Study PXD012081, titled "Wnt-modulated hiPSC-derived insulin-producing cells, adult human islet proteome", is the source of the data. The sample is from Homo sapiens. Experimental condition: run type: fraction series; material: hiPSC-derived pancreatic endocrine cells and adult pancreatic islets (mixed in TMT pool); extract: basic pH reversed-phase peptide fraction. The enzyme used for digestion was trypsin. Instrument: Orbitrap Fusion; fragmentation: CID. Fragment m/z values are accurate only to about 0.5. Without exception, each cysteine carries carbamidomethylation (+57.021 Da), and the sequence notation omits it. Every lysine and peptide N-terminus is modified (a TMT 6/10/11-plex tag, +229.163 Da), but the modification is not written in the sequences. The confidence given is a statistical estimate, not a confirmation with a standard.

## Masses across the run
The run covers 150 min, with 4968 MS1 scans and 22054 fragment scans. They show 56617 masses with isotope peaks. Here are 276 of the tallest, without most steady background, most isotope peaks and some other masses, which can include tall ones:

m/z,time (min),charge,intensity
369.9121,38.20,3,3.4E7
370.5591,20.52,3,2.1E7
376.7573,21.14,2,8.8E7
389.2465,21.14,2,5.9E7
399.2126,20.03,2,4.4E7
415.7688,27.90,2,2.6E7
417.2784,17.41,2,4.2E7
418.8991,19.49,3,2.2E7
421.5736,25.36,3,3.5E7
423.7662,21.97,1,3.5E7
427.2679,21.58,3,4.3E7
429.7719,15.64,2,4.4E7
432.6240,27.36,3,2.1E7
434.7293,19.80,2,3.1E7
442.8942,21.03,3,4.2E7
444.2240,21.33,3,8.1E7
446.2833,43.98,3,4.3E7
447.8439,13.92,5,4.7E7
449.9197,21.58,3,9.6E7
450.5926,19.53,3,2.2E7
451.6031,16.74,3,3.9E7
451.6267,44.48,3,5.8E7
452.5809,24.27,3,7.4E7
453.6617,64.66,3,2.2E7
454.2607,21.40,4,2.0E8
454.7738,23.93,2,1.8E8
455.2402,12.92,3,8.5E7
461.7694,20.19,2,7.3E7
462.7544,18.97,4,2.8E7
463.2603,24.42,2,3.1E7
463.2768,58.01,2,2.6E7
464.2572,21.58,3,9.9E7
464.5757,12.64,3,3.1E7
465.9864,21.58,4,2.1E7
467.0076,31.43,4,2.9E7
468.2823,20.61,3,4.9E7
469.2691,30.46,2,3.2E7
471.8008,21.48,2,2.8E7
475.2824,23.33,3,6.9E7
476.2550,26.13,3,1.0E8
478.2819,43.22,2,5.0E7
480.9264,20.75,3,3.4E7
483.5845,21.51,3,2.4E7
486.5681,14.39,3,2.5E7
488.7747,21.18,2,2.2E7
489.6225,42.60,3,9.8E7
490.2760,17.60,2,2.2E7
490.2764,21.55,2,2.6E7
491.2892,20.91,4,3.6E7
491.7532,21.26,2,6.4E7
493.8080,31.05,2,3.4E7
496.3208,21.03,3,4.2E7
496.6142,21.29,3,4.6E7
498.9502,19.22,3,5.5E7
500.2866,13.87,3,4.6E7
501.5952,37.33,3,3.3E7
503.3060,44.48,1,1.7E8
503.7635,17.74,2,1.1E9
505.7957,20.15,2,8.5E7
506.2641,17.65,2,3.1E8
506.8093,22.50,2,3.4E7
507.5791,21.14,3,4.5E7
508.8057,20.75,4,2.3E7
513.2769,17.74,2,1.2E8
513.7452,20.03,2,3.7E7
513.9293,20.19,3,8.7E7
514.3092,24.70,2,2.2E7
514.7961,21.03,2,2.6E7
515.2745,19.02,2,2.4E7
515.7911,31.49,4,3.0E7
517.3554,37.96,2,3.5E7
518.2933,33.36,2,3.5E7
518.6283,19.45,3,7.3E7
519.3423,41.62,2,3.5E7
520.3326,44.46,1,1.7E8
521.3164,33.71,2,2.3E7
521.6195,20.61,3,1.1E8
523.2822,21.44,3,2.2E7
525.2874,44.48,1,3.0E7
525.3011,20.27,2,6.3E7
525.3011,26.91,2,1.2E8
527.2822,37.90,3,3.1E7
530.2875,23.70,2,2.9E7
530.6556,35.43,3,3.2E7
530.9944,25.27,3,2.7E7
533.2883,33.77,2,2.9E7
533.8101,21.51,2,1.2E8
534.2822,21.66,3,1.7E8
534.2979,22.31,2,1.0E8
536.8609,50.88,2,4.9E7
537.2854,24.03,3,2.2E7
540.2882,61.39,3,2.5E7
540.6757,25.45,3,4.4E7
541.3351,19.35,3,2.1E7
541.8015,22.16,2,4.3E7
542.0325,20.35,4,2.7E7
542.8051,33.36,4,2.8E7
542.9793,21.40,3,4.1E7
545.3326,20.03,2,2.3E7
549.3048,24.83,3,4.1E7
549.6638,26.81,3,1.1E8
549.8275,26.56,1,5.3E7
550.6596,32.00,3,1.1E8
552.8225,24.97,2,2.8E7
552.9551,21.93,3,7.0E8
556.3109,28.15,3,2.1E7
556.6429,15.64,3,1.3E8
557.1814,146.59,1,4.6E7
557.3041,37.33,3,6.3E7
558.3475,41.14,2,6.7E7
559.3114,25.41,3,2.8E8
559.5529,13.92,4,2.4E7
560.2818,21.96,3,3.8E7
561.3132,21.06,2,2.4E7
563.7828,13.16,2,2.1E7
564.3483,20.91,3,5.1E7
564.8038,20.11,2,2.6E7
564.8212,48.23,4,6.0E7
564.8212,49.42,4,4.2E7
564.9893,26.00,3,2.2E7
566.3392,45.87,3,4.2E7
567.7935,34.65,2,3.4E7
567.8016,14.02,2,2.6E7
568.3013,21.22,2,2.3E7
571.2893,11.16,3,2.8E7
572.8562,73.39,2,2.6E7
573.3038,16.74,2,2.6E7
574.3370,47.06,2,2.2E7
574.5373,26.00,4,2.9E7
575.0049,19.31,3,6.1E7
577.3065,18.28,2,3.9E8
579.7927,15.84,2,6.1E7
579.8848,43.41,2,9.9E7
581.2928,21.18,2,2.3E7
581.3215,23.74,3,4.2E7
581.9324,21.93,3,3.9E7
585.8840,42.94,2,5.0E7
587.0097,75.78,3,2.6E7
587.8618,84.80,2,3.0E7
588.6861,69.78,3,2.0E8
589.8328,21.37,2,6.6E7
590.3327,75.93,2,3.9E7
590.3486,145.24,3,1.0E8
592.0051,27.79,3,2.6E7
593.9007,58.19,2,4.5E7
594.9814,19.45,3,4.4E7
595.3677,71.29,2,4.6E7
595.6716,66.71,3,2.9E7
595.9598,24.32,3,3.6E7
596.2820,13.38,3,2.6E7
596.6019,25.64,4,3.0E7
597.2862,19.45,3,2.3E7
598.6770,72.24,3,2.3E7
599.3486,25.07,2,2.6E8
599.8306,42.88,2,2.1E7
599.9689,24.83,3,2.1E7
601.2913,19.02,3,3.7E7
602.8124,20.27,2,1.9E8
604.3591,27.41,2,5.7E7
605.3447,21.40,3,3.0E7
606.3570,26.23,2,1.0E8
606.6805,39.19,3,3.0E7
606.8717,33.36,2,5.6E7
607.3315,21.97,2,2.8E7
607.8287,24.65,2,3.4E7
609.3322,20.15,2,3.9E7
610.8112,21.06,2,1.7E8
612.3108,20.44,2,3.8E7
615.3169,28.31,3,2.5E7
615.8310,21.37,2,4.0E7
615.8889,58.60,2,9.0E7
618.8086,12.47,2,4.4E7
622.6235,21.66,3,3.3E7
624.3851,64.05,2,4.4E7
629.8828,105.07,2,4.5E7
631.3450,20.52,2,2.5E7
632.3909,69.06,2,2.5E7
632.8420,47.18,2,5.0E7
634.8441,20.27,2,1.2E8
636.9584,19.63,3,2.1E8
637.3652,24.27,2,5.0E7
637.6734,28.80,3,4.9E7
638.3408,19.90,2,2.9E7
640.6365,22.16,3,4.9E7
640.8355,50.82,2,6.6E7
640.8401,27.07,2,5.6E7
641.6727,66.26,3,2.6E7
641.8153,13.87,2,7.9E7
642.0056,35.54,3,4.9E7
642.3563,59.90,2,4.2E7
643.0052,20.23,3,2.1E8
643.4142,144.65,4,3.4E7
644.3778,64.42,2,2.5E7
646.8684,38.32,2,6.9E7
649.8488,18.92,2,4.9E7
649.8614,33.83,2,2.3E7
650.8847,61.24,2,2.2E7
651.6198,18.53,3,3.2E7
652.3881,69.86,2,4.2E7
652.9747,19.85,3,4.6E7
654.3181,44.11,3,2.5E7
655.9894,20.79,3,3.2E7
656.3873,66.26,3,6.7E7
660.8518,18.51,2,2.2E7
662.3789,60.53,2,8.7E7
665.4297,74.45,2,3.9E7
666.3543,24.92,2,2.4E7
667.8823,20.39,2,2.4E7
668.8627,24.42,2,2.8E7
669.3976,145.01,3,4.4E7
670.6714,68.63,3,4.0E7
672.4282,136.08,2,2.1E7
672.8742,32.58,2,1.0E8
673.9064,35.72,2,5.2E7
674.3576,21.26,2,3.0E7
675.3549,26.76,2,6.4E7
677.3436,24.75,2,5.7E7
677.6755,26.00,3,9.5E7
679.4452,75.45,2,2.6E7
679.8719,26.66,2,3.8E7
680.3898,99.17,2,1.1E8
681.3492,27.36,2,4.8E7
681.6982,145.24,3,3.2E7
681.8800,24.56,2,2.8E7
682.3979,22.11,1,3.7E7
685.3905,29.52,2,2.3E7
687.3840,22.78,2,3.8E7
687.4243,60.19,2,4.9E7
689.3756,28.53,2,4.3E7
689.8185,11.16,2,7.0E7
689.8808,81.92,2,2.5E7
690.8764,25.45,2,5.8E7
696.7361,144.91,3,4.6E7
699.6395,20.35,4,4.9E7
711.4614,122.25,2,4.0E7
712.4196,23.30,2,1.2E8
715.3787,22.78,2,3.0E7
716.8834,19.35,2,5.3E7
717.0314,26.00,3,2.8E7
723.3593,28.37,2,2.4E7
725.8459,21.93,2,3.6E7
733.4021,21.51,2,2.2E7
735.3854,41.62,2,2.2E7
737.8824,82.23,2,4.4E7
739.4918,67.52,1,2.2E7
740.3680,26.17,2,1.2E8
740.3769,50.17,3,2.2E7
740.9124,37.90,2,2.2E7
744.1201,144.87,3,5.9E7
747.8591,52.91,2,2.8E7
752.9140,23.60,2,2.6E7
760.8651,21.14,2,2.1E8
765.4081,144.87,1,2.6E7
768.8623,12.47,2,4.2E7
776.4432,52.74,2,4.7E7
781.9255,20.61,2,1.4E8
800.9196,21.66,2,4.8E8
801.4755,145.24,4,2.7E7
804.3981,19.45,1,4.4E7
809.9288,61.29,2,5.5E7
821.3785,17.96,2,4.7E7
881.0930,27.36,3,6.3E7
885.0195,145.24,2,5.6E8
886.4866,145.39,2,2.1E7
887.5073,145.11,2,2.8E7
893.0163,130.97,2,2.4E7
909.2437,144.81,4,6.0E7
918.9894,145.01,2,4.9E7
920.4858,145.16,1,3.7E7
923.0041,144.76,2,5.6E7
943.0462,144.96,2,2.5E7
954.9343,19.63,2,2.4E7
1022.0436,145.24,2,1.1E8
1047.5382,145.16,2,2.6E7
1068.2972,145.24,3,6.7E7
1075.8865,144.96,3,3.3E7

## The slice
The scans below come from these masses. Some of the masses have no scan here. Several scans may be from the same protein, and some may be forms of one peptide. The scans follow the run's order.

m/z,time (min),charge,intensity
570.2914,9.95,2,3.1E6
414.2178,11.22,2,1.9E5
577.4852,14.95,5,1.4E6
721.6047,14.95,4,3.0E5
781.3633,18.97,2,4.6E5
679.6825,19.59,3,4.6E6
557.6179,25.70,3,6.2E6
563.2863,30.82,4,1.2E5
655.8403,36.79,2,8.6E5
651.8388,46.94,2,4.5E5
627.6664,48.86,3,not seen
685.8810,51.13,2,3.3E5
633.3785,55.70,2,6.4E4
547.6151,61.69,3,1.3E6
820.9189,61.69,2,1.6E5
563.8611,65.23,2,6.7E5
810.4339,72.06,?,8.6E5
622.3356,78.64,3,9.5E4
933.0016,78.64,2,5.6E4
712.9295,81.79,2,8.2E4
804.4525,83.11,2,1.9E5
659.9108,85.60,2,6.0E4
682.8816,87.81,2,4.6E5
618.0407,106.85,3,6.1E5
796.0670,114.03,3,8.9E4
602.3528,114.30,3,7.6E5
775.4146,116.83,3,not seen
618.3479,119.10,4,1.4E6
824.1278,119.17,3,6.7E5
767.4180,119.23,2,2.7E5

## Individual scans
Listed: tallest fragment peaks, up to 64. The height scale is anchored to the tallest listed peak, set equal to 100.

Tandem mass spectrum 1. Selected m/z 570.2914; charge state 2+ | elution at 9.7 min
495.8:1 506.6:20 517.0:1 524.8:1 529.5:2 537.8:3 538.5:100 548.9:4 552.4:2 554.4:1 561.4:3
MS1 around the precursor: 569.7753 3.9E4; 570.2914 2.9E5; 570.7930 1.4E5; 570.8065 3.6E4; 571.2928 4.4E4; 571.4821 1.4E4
Possible identities:
1) M[Oxidation]QEM[Oxidation]IAR - 60%
2) anything else - 40%
Protein: Septin-2 (SEPTIN2, Q15019), if the peptide is right
Peak annotations: 506.6 is y4 | 561.4 is p-H2O 2+

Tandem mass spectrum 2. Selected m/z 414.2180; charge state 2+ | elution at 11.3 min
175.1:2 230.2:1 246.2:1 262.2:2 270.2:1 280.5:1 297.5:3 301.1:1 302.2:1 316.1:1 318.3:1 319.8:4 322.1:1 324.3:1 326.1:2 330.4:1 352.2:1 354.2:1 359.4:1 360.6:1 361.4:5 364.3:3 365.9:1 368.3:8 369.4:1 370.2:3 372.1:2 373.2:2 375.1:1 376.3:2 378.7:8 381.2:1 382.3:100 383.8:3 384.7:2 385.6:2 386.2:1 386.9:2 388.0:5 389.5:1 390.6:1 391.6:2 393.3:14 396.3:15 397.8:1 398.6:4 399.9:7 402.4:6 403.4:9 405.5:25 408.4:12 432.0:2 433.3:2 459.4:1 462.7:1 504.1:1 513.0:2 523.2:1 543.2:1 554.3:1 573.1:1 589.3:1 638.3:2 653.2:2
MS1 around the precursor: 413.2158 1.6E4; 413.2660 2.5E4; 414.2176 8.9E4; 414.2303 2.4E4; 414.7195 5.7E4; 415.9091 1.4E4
Possible identities: unknown

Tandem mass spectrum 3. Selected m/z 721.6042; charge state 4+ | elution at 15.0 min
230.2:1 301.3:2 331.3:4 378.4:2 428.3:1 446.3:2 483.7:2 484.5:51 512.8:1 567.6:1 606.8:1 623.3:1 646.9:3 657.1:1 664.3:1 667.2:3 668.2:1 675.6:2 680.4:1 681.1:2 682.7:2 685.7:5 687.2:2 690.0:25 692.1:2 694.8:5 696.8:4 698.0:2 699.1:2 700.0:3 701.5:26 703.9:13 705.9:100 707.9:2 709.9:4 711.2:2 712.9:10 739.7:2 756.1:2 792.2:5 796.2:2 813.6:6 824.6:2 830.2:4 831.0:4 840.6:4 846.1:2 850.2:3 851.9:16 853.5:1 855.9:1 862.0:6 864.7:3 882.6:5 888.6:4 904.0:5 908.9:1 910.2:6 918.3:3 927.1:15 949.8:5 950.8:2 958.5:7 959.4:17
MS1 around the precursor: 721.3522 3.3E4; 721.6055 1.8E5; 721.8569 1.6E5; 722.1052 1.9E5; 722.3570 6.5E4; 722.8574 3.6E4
Possible identities:
1) APKPDGPGGGPGGSHM[Oxidation]GGNYGDDRR - 90%
2) APKPDGPGGGP[Oxidation]GGSHMGGNYGDDRR - 10%
Protein: RNA-binding protein FUS (FUS, P35637)
Peak annotations (first sequence): 301.3 is b1 | 331.3 is y2 | 446.3 is y3 | 484.5 is b5 2+ | 851.9 is b23 3+ | 959.4 is y20 2+

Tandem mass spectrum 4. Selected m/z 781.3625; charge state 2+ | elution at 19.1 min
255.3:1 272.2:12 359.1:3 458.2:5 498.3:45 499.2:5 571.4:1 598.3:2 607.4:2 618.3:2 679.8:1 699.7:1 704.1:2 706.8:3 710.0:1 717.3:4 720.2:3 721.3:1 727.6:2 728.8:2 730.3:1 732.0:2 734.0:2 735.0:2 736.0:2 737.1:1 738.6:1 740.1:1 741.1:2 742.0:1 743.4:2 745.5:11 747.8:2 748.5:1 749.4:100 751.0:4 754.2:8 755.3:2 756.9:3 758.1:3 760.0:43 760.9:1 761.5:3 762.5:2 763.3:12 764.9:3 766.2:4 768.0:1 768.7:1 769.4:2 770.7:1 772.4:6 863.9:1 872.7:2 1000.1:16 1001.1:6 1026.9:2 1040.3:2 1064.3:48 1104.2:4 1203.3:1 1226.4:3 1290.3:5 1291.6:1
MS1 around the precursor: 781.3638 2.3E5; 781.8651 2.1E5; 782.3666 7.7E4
Possible identities:
1) EVPM[Oxidation]CSDPEPR - 85%
2) anything else - 15%
Protein: Constitutive coactivator of peroxisome proliferator-activated receptor gamma (FAM120B, Q96EK7)
Peak annotations: 272.2 is y2 | 359.1 is b1 | 458.2 is b2 | 498.3 is y4 | 499.2 is y4 iso1 | 772.4 is p-H2O 2+ | 1064.3 is b7 | 1104.2 is y9 | 1290.3 is b9

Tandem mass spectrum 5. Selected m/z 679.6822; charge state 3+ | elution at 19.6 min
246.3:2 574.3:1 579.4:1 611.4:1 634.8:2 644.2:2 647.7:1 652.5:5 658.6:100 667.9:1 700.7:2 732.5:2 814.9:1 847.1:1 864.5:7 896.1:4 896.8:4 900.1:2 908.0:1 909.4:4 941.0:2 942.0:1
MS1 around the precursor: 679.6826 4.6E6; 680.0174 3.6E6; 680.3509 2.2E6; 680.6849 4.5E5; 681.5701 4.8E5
Possible identities:
1) DM[Oxidation]NEKELEAQEAR - 90%
Protein: RNA polymerase II-associated factor 1 homolog (PAF1, Q8N7H5)
Peak annotations: 658.6 is b7-H2O 2+ | 732.5 is b8 2+ | 896.8 is b11 2+

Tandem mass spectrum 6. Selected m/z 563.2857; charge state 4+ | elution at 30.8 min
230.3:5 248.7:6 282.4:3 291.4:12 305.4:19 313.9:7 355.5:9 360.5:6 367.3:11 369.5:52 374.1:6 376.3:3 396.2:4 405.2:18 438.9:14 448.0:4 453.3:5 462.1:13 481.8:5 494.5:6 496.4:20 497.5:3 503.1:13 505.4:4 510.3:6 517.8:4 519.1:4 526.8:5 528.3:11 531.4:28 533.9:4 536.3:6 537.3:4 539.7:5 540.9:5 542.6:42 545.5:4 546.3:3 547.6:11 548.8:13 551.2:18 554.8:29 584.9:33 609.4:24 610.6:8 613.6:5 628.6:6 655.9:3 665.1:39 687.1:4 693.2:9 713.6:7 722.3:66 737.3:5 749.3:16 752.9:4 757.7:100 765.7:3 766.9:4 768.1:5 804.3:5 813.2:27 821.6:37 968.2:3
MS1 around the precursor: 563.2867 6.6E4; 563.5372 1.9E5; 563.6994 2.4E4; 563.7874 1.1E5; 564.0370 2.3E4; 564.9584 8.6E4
Possible identities:
1) HELQAN[Deamidated]CYEEVKDR - 80%
2) HELQ[Deamidated]ANCYEEVKDR - 10%
Protein: Cofilin-1 (CFL1, P23528)
Peak annotations (first sequence): 305.4 is b3 2+ | 367.3 is b1 | 369.5 is b4 2+ | 405.2 is b5 2+ | 496.4 is b2 | 497.5 is b2 iso1 | 503.1 is y6 2+ | 542.6 is b7 2+ | 609.4 is b3 | 722.3 is y9 2+ | 737.3 is b4 | 752.9 is b10 2+ | 757.7 is y10 2+ | 821.6 is y11 2+

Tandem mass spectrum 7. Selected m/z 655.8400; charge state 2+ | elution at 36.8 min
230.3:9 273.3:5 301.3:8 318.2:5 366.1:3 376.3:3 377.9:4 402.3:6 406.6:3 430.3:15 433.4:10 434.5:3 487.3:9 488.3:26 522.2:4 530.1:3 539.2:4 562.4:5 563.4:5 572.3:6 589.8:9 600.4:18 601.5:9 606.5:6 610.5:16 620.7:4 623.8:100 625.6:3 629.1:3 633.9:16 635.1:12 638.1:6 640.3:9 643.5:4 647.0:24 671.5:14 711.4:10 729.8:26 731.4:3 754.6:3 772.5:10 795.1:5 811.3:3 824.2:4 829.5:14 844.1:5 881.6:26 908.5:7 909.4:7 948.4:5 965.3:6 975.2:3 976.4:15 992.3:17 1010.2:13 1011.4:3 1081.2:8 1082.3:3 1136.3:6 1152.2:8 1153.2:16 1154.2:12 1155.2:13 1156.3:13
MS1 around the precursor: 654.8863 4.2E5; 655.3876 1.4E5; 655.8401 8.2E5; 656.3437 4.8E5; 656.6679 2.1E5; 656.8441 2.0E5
Possible identities:
1) AEGLATGFCR - 99%
Protein: Elongator complex protein 6 (ELP6, Q0PNE2)
Peak annotations: 273.3 is a1 | 301.3 is b1 | 318.2 is y2-NH3 | 402.3 is a2 | 430.3 is b2 | 487.3 is b3 | 522.2 is y4-NH3 | 539.2 is y4 | 572.3 is a4 | 600.4 is b4 | 601.5 is b4 iso1 | 640.3 is y5 | 647.0 is p-H2O 2+ | 671.5 is b5 | 711.4 is y6 | 754.6 is b6-H2O | 772.5 is b6 | 829.5 is b7 | 881.6 is y8

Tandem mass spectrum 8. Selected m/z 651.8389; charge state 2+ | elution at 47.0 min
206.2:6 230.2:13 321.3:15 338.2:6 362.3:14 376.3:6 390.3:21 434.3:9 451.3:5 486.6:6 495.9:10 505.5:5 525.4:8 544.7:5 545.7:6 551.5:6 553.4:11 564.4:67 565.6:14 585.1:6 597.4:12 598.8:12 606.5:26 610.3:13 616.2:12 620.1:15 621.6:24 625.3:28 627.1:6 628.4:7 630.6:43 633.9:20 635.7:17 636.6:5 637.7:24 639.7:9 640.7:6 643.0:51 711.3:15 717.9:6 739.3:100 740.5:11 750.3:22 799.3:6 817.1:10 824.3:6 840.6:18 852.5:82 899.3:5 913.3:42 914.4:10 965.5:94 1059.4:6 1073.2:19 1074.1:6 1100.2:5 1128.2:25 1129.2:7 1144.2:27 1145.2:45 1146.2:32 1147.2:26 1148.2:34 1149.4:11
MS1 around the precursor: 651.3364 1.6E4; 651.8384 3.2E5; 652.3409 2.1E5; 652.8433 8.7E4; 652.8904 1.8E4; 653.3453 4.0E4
Possible identities:
1) CYGEILYR - 99%
Protein: GATOR2 complex protein WDR59 (WDR59, Q6PJI9)
Peak annotations: 338.2 is y2 | 362.3 is a1 | 390.3 is b1 | 434.3 is y3-NH3 | 451.3 is y3 | 525.4 is a2 | 553.4 is b2 | 564.4 is y4 | 565.6 is y4 iso1 | 610.3 is b3 | 643.0 is p-H2O 2+ | 739.3 is b4 | 750.3 is y6 | 852.5 is b5 | 913.3 is y7 | 914.4 is y7 iso1 | 965.5 is b6

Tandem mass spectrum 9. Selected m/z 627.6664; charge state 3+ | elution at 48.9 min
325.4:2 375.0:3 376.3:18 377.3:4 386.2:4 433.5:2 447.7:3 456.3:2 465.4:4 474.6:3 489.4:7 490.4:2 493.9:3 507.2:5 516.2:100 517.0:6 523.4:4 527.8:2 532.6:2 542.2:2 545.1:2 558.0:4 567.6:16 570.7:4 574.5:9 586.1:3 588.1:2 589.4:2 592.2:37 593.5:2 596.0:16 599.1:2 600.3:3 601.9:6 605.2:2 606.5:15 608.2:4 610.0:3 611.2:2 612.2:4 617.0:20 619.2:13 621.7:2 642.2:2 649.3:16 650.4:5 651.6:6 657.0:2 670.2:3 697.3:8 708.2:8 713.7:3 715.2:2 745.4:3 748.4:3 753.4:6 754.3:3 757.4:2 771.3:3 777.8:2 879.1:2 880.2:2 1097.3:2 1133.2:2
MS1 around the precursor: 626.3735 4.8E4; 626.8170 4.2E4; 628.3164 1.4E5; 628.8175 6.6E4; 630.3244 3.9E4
Possible identities:
1) M[Oxidation]PAAETTGEVCLK - 90%
Protein: von Willebrand factor A domain-containing protein 5A (VWA5A, O00534)
Peak annotations: 376.3 is y1 | 489.4 is y2 | 490.4 is y2 iso1 | 567.6 is b9 2+ | 617.0 is b10 2+ | 649.3 is y3 | 650.4 is y3 iso1 | 697.3 is b11 2+ | 745.4 is b5 | 748.4 is y4

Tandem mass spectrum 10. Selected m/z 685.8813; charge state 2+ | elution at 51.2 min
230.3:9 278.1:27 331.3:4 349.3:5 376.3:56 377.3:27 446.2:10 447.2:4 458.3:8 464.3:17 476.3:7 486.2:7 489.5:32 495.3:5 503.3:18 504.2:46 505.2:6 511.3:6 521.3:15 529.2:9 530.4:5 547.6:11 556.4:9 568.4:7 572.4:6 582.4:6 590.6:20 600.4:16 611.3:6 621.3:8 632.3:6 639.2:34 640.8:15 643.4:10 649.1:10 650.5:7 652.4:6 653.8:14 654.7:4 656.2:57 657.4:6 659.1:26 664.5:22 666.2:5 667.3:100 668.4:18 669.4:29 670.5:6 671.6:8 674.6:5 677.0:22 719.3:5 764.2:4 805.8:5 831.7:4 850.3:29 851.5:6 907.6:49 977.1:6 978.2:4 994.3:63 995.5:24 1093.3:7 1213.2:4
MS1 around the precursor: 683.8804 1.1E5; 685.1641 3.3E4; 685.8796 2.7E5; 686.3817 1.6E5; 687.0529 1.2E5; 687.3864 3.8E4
Possible identities: unidentified

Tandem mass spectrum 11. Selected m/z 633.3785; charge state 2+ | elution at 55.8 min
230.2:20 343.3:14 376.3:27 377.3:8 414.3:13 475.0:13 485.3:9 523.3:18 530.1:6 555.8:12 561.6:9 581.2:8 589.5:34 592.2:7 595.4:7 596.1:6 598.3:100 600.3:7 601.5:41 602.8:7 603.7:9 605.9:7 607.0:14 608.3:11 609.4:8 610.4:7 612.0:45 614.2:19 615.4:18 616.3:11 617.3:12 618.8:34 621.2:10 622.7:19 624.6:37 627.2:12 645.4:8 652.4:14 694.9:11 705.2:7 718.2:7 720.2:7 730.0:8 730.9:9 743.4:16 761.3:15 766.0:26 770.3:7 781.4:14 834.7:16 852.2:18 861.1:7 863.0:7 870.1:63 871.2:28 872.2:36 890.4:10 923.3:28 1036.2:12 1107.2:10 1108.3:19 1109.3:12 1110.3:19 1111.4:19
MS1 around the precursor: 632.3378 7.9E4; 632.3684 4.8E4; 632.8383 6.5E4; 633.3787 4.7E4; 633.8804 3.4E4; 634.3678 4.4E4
Possible identities:
1) LAAEEFK - 65%
2) IAAEEFK - 35%
Protein: Citron Rho-interacting kinase (CIT, O14578) (or a close relative)
Peak annotations (first sequence): 343.3 is b1 | 376.3 is y1 | 377.3 is y1 iso1 | 414.3 is b2 | 485.3 is b3 | 523.3 is y2 | 624.6 is p-H2O 2+ | 652.4 is y3 | 743.4 is b5 | 781.4 is y4 | 890.4 is b6

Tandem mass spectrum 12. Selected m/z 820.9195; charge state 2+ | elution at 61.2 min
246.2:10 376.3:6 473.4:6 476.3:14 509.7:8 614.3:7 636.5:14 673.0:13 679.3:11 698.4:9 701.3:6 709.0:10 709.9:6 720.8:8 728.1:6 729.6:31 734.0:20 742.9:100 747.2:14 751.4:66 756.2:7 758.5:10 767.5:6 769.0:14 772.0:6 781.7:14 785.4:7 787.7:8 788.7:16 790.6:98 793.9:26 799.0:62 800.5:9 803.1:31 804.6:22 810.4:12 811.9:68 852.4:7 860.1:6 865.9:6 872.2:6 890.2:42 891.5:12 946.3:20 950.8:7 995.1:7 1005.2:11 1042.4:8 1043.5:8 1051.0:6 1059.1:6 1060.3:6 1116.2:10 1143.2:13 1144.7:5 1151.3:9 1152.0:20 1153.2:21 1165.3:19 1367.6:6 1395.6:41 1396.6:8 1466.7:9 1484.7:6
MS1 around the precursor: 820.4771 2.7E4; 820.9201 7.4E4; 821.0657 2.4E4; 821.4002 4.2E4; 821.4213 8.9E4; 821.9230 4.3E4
Possible identities:
1) AALEDTLAETEAR, carrying a sodium ion in place of a proton (+21.982 Da) at an undetermined site - 90%
Protein: Keratin, type I cytoskeletal 19 (KRT19, P08727) (or a close relative)
Peak annotations: 246.2 is y2 | 476.3 is y4 | 636.5 is b4 | 751.4 is b5 | 811.9 is p-H2O 2+ | 852.4 is b6 | 890.2 is y8 | 1395.6 is b11 | 1396.6 is b11 iso1 | 1466.7 is b12

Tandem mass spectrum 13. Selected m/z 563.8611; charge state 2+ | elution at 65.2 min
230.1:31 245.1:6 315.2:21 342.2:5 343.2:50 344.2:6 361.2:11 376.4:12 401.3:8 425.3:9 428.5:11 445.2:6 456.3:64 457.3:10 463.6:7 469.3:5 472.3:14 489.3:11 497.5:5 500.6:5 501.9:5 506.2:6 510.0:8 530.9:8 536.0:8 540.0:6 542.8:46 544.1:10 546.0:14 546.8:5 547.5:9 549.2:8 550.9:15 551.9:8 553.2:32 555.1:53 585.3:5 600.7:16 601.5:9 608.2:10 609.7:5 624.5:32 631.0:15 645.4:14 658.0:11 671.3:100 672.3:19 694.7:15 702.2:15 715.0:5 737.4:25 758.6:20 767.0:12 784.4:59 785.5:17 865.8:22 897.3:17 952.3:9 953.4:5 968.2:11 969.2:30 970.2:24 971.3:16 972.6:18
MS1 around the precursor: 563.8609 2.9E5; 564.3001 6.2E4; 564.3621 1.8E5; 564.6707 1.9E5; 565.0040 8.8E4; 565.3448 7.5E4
Possible identities:
1) IIPALQSR - 99%
Protein: Replication factor C subunit 5 (RFC5, P40937)
Peak annotations: 245.1 is y2-NH3 | 315.2 is a1 | 343.2 is b1 | 456.3 is b2 | 457.3 is b2 iso1 | 553.2 is b3 | 555.1 is p-H2O 2+ | 624.5 is b4 | 671.3 is y6 | 672.3 is y6 iso1 | 737.4 is b5 | 784.4 is y7 | 785.5 is y7 iso1

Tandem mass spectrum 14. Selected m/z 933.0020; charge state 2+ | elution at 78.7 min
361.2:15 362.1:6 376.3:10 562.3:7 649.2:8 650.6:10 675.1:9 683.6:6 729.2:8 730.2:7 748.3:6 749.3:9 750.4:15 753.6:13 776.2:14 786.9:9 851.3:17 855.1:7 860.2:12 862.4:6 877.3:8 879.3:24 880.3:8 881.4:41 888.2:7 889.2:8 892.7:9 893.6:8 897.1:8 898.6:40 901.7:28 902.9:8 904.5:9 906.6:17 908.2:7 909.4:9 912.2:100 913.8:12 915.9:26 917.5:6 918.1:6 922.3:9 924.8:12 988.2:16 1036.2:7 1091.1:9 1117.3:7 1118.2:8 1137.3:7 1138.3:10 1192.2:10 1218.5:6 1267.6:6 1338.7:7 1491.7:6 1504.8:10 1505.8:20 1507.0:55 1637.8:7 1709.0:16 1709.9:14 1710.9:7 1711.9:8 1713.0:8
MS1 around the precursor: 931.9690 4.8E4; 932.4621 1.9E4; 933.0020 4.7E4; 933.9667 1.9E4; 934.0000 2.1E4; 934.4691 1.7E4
Relative to scan 9, the neutral mass is about 15.99 Da lighter. Recurring here: scan 9's y1, y3 and y4. Moved by the same mass: scan 9's b5 to 729.2.
Possible identities:
1) MPAAETTGEVCLK - 90%
Protein: von Willebrand factor A domain-containing protein 5A (VWA5A, O00534)
Peak annotations: 361.2 is b1 | 376.3 is y1 | 649.2 is y3 | 729.2 is b5 | 748.3 is y4 | 877.3 is y5 | 917.5 is y6-NH3 | 1117.3 is b9 | 1504.8 is y12

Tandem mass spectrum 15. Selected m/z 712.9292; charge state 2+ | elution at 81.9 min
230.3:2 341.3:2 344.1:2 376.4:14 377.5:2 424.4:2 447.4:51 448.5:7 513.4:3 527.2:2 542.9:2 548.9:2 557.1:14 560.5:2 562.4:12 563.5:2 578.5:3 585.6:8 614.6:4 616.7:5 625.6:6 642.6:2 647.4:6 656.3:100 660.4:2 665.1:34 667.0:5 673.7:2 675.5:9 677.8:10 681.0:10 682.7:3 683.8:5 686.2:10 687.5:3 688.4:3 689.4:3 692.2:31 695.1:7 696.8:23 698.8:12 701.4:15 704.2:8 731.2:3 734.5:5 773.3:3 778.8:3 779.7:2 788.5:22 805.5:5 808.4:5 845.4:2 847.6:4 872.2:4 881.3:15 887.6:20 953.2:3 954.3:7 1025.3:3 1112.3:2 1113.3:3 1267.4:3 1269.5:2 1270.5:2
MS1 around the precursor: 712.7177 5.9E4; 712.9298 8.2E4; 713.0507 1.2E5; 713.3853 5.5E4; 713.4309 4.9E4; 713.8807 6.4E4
Possible identities:
1) NSFISSALK - 90%
Protein: Membrane-bound transcription factor site-1 protease (MBTPS1, Q14703)
Peak annotations: 344.1 is b1 | 376.4 is y1 | 377.5 is y1 iso1 | 560.5 is y3 | 578.5 is b3 | 647.4 is y4 | 704.2 is p-H2O 2+ | 734.5 is y5

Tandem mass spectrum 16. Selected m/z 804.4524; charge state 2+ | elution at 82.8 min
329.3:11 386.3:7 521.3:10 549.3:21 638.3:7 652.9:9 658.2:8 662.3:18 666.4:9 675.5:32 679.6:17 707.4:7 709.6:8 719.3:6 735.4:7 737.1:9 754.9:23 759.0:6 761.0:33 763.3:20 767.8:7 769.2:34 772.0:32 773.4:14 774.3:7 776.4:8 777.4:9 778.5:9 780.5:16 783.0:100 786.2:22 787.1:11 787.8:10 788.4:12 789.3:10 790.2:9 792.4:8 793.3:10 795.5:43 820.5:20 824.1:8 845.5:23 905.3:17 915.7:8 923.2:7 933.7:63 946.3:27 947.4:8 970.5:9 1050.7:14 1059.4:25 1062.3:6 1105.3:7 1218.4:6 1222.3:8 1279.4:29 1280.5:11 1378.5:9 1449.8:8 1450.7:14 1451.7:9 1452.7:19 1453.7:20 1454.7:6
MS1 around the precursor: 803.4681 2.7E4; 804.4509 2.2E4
Possible identities:
1) VGYLTGLPTTNSR - 99%
Protein: Ankyrin repeat and SAM domain-containing protein 1A (ANKS1A, Q92625)
Peak annotations: 329.3 is b1 | 386.3 is b2 | 521.3 is a3 | 549.3 is b3 | 658.2 is y6-NH3 | 662.3 is b4 | 675.5 is y6 | 735.4 is a5 | 763.3 is b5 | 788.4 is y7 | 795.5 is p-H2O 2+ | 820.5 is b6 | 845.5 is y8 | 915.7 is b7-H2O | 933.7 is b7 | 946.3 is y9 | 947.4 is y9 iso1 | 1059.4 is y10 | 1279.4 is y12 | 1280.5 is y12 iso1

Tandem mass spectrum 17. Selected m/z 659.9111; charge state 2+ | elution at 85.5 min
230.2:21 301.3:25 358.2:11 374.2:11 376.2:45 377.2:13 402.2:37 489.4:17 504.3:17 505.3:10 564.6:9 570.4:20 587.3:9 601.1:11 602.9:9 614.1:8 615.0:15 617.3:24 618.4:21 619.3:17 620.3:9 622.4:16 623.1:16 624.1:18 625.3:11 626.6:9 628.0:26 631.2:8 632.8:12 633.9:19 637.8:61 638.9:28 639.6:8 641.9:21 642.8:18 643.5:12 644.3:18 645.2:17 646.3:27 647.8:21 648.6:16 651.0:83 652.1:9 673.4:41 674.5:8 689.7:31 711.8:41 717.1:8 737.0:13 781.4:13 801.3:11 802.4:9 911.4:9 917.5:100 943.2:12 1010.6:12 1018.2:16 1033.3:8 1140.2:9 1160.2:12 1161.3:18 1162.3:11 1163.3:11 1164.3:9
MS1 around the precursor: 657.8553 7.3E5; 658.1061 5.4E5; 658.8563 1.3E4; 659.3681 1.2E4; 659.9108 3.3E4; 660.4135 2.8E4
Possible identities:
1) ATPFPSLK - 95%
Protein: MAP kinase-activating death domain protein (MADD, Q8WXG6)
Peak annotations: 301.3 is b1 | 358.2 is y1-H2O | 374.2 is a2 | 376.2 is y1 | 377.2 is y1 iso1 | 402.2 is b2 | 489.4 is y2 | 646.3 is b4 | 651.0 is p-H2O 2+ | 673.4 is y4 | 674.5 is y4 iso1 | 917.5 is y6

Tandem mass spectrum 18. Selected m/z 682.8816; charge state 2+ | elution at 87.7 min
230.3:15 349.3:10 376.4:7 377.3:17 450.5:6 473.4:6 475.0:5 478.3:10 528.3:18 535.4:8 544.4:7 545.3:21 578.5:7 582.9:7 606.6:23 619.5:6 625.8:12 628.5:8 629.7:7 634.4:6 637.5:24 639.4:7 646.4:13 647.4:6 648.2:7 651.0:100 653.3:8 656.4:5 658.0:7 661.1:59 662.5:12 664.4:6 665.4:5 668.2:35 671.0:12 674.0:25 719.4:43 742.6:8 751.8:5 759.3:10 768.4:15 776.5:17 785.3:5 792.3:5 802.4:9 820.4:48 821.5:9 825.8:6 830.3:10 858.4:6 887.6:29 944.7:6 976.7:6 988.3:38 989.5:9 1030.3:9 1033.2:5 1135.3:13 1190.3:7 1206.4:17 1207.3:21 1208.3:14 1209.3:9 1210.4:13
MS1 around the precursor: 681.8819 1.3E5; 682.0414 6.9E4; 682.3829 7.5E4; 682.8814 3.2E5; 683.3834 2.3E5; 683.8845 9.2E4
Possible identities:
1) FTGALTPLCR - 99%
Protein: Maestro heat-like repeat-containing protein family member 1 (MROH1, Q8NDA8)
Peak annotations: 349.3 is a1 | 377.3 is b1 | 450.5 is a2 | 478.3 is b2 | 528.3 is y4-NH3 | 535.4 is b3 | 545.3 is y4 | 578.5 is a4 | 606.6 is b4 | 628.5 is y5-H2O | 646.4 is y5 | 647.4 is y5 iso1 | 674.0 is p-H2O 2+ | 719.4 is b5 | 759.3 is y6 | 802.4 is b6-H2O | 820.4 is b6 | 821.5 is b6 iso1 | 830.3 is y7 | 887.6 is y8 | 988.3 is y9

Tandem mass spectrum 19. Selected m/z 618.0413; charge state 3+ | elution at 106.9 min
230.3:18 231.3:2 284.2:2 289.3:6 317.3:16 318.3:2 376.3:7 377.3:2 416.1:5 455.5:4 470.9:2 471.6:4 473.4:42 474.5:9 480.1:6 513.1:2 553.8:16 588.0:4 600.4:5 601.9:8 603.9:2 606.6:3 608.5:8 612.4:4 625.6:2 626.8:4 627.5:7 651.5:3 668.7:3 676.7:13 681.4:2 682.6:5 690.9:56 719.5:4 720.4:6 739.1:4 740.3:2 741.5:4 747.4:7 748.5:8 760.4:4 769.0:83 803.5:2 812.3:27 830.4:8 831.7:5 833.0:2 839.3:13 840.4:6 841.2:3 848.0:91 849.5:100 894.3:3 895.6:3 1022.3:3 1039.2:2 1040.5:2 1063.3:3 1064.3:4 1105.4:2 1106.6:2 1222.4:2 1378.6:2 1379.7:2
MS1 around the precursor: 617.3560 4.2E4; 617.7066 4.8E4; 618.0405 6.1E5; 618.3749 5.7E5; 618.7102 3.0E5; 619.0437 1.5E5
Possible identities:
1) SPWFFQKPK - 99%
Protein: Constitutive coactivator of peroxisome proliferator-activated receptor gamma (FAM120B, Q96EK7)
Peak annotations: 289.3 is a1 | 317.3 is b1 | 376.3 is y1 | 377.3 is y1 iso1 | 416.1 is y3 2+ | 473.4 is y2 | 474.5 is y2 iso1 | 480.1 is y4 2+ | 553.8 is y5 2+ | 600.4 is b3 | 690.9 is b7 2+ | 739.1 is b8 2+ | 747.4 is b4 | 1379.7 is b7

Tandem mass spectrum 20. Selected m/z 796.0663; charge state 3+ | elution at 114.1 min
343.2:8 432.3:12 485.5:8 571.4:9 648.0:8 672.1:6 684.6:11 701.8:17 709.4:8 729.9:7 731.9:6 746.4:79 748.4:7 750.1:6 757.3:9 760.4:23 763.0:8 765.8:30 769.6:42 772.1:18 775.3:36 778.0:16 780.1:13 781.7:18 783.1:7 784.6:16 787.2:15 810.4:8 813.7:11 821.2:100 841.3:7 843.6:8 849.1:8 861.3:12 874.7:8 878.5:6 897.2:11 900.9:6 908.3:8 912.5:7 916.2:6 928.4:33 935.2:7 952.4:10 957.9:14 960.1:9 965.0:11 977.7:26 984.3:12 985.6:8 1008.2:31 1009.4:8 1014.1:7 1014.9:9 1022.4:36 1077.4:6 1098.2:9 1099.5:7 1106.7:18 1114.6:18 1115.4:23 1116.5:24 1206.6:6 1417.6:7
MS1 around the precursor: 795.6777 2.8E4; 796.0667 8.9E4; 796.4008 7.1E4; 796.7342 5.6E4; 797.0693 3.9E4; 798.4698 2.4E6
Possible identities:
1) EVLLERPCWLDGGCEPAR - 99%
Protein: Isoform 6 of Plectin (PLEC, Q15149-6)
Peak annotations: 343.2 is y3 | 485.5 is b6 2+ | 571.4 is b3 | 684.6 is b4 | 709.4 is y12 2+ | 746.4 is y7 | 787.2 is y13 2+ | 813.7 is b5 | 821.2 is b11 2+ | 861.3 is y8 | 908.3 is y15 2+ | 957.9 is b14 2+ | 965.0 is y16 2+ | 1014.9 is y17 2+ | 1022.4 is b15 2+ | 1106.7 is b17 2+ | 1417.6 is y12

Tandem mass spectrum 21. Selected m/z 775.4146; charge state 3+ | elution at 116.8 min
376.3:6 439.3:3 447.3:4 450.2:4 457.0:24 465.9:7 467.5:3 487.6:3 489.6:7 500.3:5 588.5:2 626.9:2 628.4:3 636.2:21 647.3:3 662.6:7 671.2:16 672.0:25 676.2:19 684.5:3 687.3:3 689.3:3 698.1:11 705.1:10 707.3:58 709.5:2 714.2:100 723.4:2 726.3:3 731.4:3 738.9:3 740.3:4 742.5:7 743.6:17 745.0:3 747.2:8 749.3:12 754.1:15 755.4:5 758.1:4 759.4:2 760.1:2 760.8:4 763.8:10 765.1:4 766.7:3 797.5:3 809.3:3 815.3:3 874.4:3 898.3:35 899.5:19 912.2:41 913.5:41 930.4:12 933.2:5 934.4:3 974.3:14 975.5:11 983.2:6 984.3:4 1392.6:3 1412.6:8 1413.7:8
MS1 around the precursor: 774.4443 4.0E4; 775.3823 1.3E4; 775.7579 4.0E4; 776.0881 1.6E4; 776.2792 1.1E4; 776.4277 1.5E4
Possible identities:
1) SVATGPMTPQAAAPPAFPEVR - 99%
Protein: G protein-regulated inducer of neurite outgrowth 1 (GPRIN1, Q7Z2K8)
Peak annotations: 457.0 is y8 2+ | 636.2 is b11 2+ | 647.3 is y5 | 671.2 is b12 2+ | 676.2 is y13 2+ | 698.1 is b13-H2O 2+ or b13-NH3 2+ | 707.3 is b13 2+ | 714.2 is a6 | 726.3 is y14 2+ | 742.5 is b6 | 815.3 is y7 | 912.2 is y8 | 974.3 is b8 | 1412.6 is b13 | 1413.7 is b13 iso1

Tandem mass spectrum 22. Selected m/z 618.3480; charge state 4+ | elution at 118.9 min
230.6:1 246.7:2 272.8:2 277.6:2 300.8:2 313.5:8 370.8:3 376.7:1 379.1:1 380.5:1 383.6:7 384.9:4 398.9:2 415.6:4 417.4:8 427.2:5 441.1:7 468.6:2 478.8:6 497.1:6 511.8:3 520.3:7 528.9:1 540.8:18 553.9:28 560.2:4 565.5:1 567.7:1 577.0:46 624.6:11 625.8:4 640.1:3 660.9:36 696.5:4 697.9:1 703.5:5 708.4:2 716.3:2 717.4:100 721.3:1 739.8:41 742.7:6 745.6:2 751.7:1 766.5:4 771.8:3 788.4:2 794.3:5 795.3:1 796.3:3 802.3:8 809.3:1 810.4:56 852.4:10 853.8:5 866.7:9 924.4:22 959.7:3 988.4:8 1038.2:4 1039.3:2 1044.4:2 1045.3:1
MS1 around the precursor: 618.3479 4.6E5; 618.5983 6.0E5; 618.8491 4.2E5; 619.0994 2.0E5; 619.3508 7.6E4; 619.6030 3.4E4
Possible identities:
1) FSTGGDKPAIWLDAGIHAR - 99%
Protein: Carboxypeptidase A2 (CPA2, P48052)
Peak annotations: 383.6 is y3 | 427.2 is y8 2+ | 624.6 is y6 | 625.8 is y6 iso1 | 717.4 is b10 2+ | 739.8 is y7 | 810.4 is b11 2+ | 852.4 is y8 | 866.7 is b12 2+ | 924.4 is b13 2+ | 959.7 is b14 2+ | 988.4 is b15 2+

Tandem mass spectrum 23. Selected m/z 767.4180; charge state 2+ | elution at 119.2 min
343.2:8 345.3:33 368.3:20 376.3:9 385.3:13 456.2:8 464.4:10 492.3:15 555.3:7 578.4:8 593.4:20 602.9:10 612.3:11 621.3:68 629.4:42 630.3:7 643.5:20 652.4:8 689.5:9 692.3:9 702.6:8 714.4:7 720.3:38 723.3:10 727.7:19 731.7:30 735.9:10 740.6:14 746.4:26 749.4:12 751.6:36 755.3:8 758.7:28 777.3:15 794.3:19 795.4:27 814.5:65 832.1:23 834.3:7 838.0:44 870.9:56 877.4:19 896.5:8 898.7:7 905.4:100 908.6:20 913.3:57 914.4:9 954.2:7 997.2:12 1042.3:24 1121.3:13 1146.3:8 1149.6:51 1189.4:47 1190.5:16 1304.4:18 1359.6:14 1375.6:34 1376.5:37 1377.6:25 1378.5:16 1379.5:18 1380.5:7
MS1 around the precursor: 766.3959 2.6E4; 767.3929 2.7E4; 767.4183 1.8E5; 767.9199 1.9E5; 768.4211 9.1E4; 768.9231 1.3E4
Possible identities:
1) DFEVGQPFPLR - 99%
Protein: Probable ATP-dependent RNA helicase DDX60 (DDX60, Q8IY21)
Peak annotations: 345.3 is b1 | 385.3 is y3 | 464.4 is a2 | 492.3 is b2 | 593.4 is a3 | 612.3 is y5-NH3 | 621.3 is b3 | 629.4 is y5 | 630.3 is y5 iso1 | 692.3 is a4 | 720.3 is b4 | 749.4 is a5 | 758.7 is p-H2O 2+ | 777.3 is b5 | 814.5 is y7 | 896.5 is y8-NH3 | 905.4 is b6 | 913.3 is y8 | 914.4 is y8 iso1 | 1042.3 is y9 | 1149.6 is b8 | 1189.4 is y10 | 1190.5 is y10 iso1 | 1359.6 is b10

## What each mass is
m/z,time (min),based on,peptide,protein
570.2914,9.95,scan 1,M[Oxidation]QEM[Oxidation]IAR (uncertain),"SEPTIN2, if the peptide is right"
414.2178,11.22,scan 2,unassigned,-
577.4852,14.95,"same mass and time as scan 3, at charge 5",APKPDGPGGGPGGSHM[Oxidation]GGNYGDDRR (site uncertain),FUS
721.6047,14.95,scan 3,APKPDGPGGGPGGSHM[Oxidation]GGNYGDDRR (site uncertain),FUS
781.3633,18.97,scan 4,EVPM[Oxidation]CSDPEPR,FAM120B
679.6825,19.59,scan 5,DM[Oxidation]NEKELEAQEAR,PAF1
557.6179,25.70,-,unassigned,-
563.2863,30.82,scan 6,HELQAN[Deamidated]CYEEVKDR (site uncertain),CFL1
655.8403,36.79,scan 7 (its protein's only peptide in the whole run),AEGLATGFCR,ELP6 (rests on one peptide)
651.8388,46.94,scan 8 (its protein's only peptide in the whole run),CYGEILYR,WDR59 (rests on one peptide)
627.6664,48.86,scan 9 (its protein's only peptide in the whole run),M[Oxidation]PAAETTGEVCLK,VWA5A (rests on one peptide)
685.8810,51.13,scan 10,unassigned,-
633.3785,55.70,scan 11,LAAEEFK (I or L uncertain),CIT (or a close relative)
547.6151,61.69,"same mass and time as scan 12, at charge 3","AALEDTLAETEAR plus a sodium ion in place of a proton (+21.982 Da), site not determined",KRT19 (or a close relative)
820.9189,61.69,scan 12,"AALEDTLAETEAR and a sodium ion in place of a proton (+21.982 Da), position not fixed by the fragments",KRT19 (or a close relative)
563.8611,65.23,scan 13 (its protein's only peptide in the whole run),IIPALQSR,RFC5 (rests on one peptide)
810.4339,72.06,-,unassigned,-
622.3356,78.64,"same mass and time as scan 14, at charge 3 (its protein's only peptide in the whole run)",MPAAETTGEVCLK,VWA5A (rests on one peptide)
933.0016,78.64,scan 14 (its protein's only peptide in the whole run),MPAAETTGEVCLK,VWA5A (rests on one peptide)
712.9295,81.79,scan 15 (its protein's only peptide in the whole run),NSFISSALK,MBTPS1 (rests on one peptide)
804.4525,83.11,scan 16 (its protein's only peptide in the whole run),VGYLTGLPTTNSR,ANKS1A (rests on one peptide)
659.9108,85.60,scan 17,ATPFPSLK,MADD
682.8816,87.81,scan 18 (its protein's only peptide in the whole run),FTGALTPLCR,MROH1 (rests on one peptide)
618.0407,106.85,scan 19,SPWFFQKPK,FAM120B
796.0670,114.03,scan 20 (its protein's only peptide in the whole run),EVLLERPCWLDGGCEPAR,PLEC (rests on one peptide)
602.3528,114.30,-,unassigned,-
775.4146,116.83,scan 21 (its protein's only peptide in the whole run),SVATGPMTPQAAAPPAFPEVR,GPRIN1 (rests on one peptide)
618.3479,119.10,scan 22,FSTGGDKPAIWLDAGIHAR,CPA2
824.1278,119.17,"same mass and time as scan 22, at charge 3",FSTGGDKPAIWLDAGIHAR,CPA2
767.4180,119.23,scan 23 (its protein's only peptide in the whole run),DFEVGQPFPLR,DDX60 (rests on one peptide)

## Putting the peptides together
- Scans 4 and 19: 2 peptides of Constitutive coactivator of peroxisome proliferator-activated receptor gamma (FAM120B, Q96EK7). These scans cover residues 311-319 and 376-386 of its 910 residues.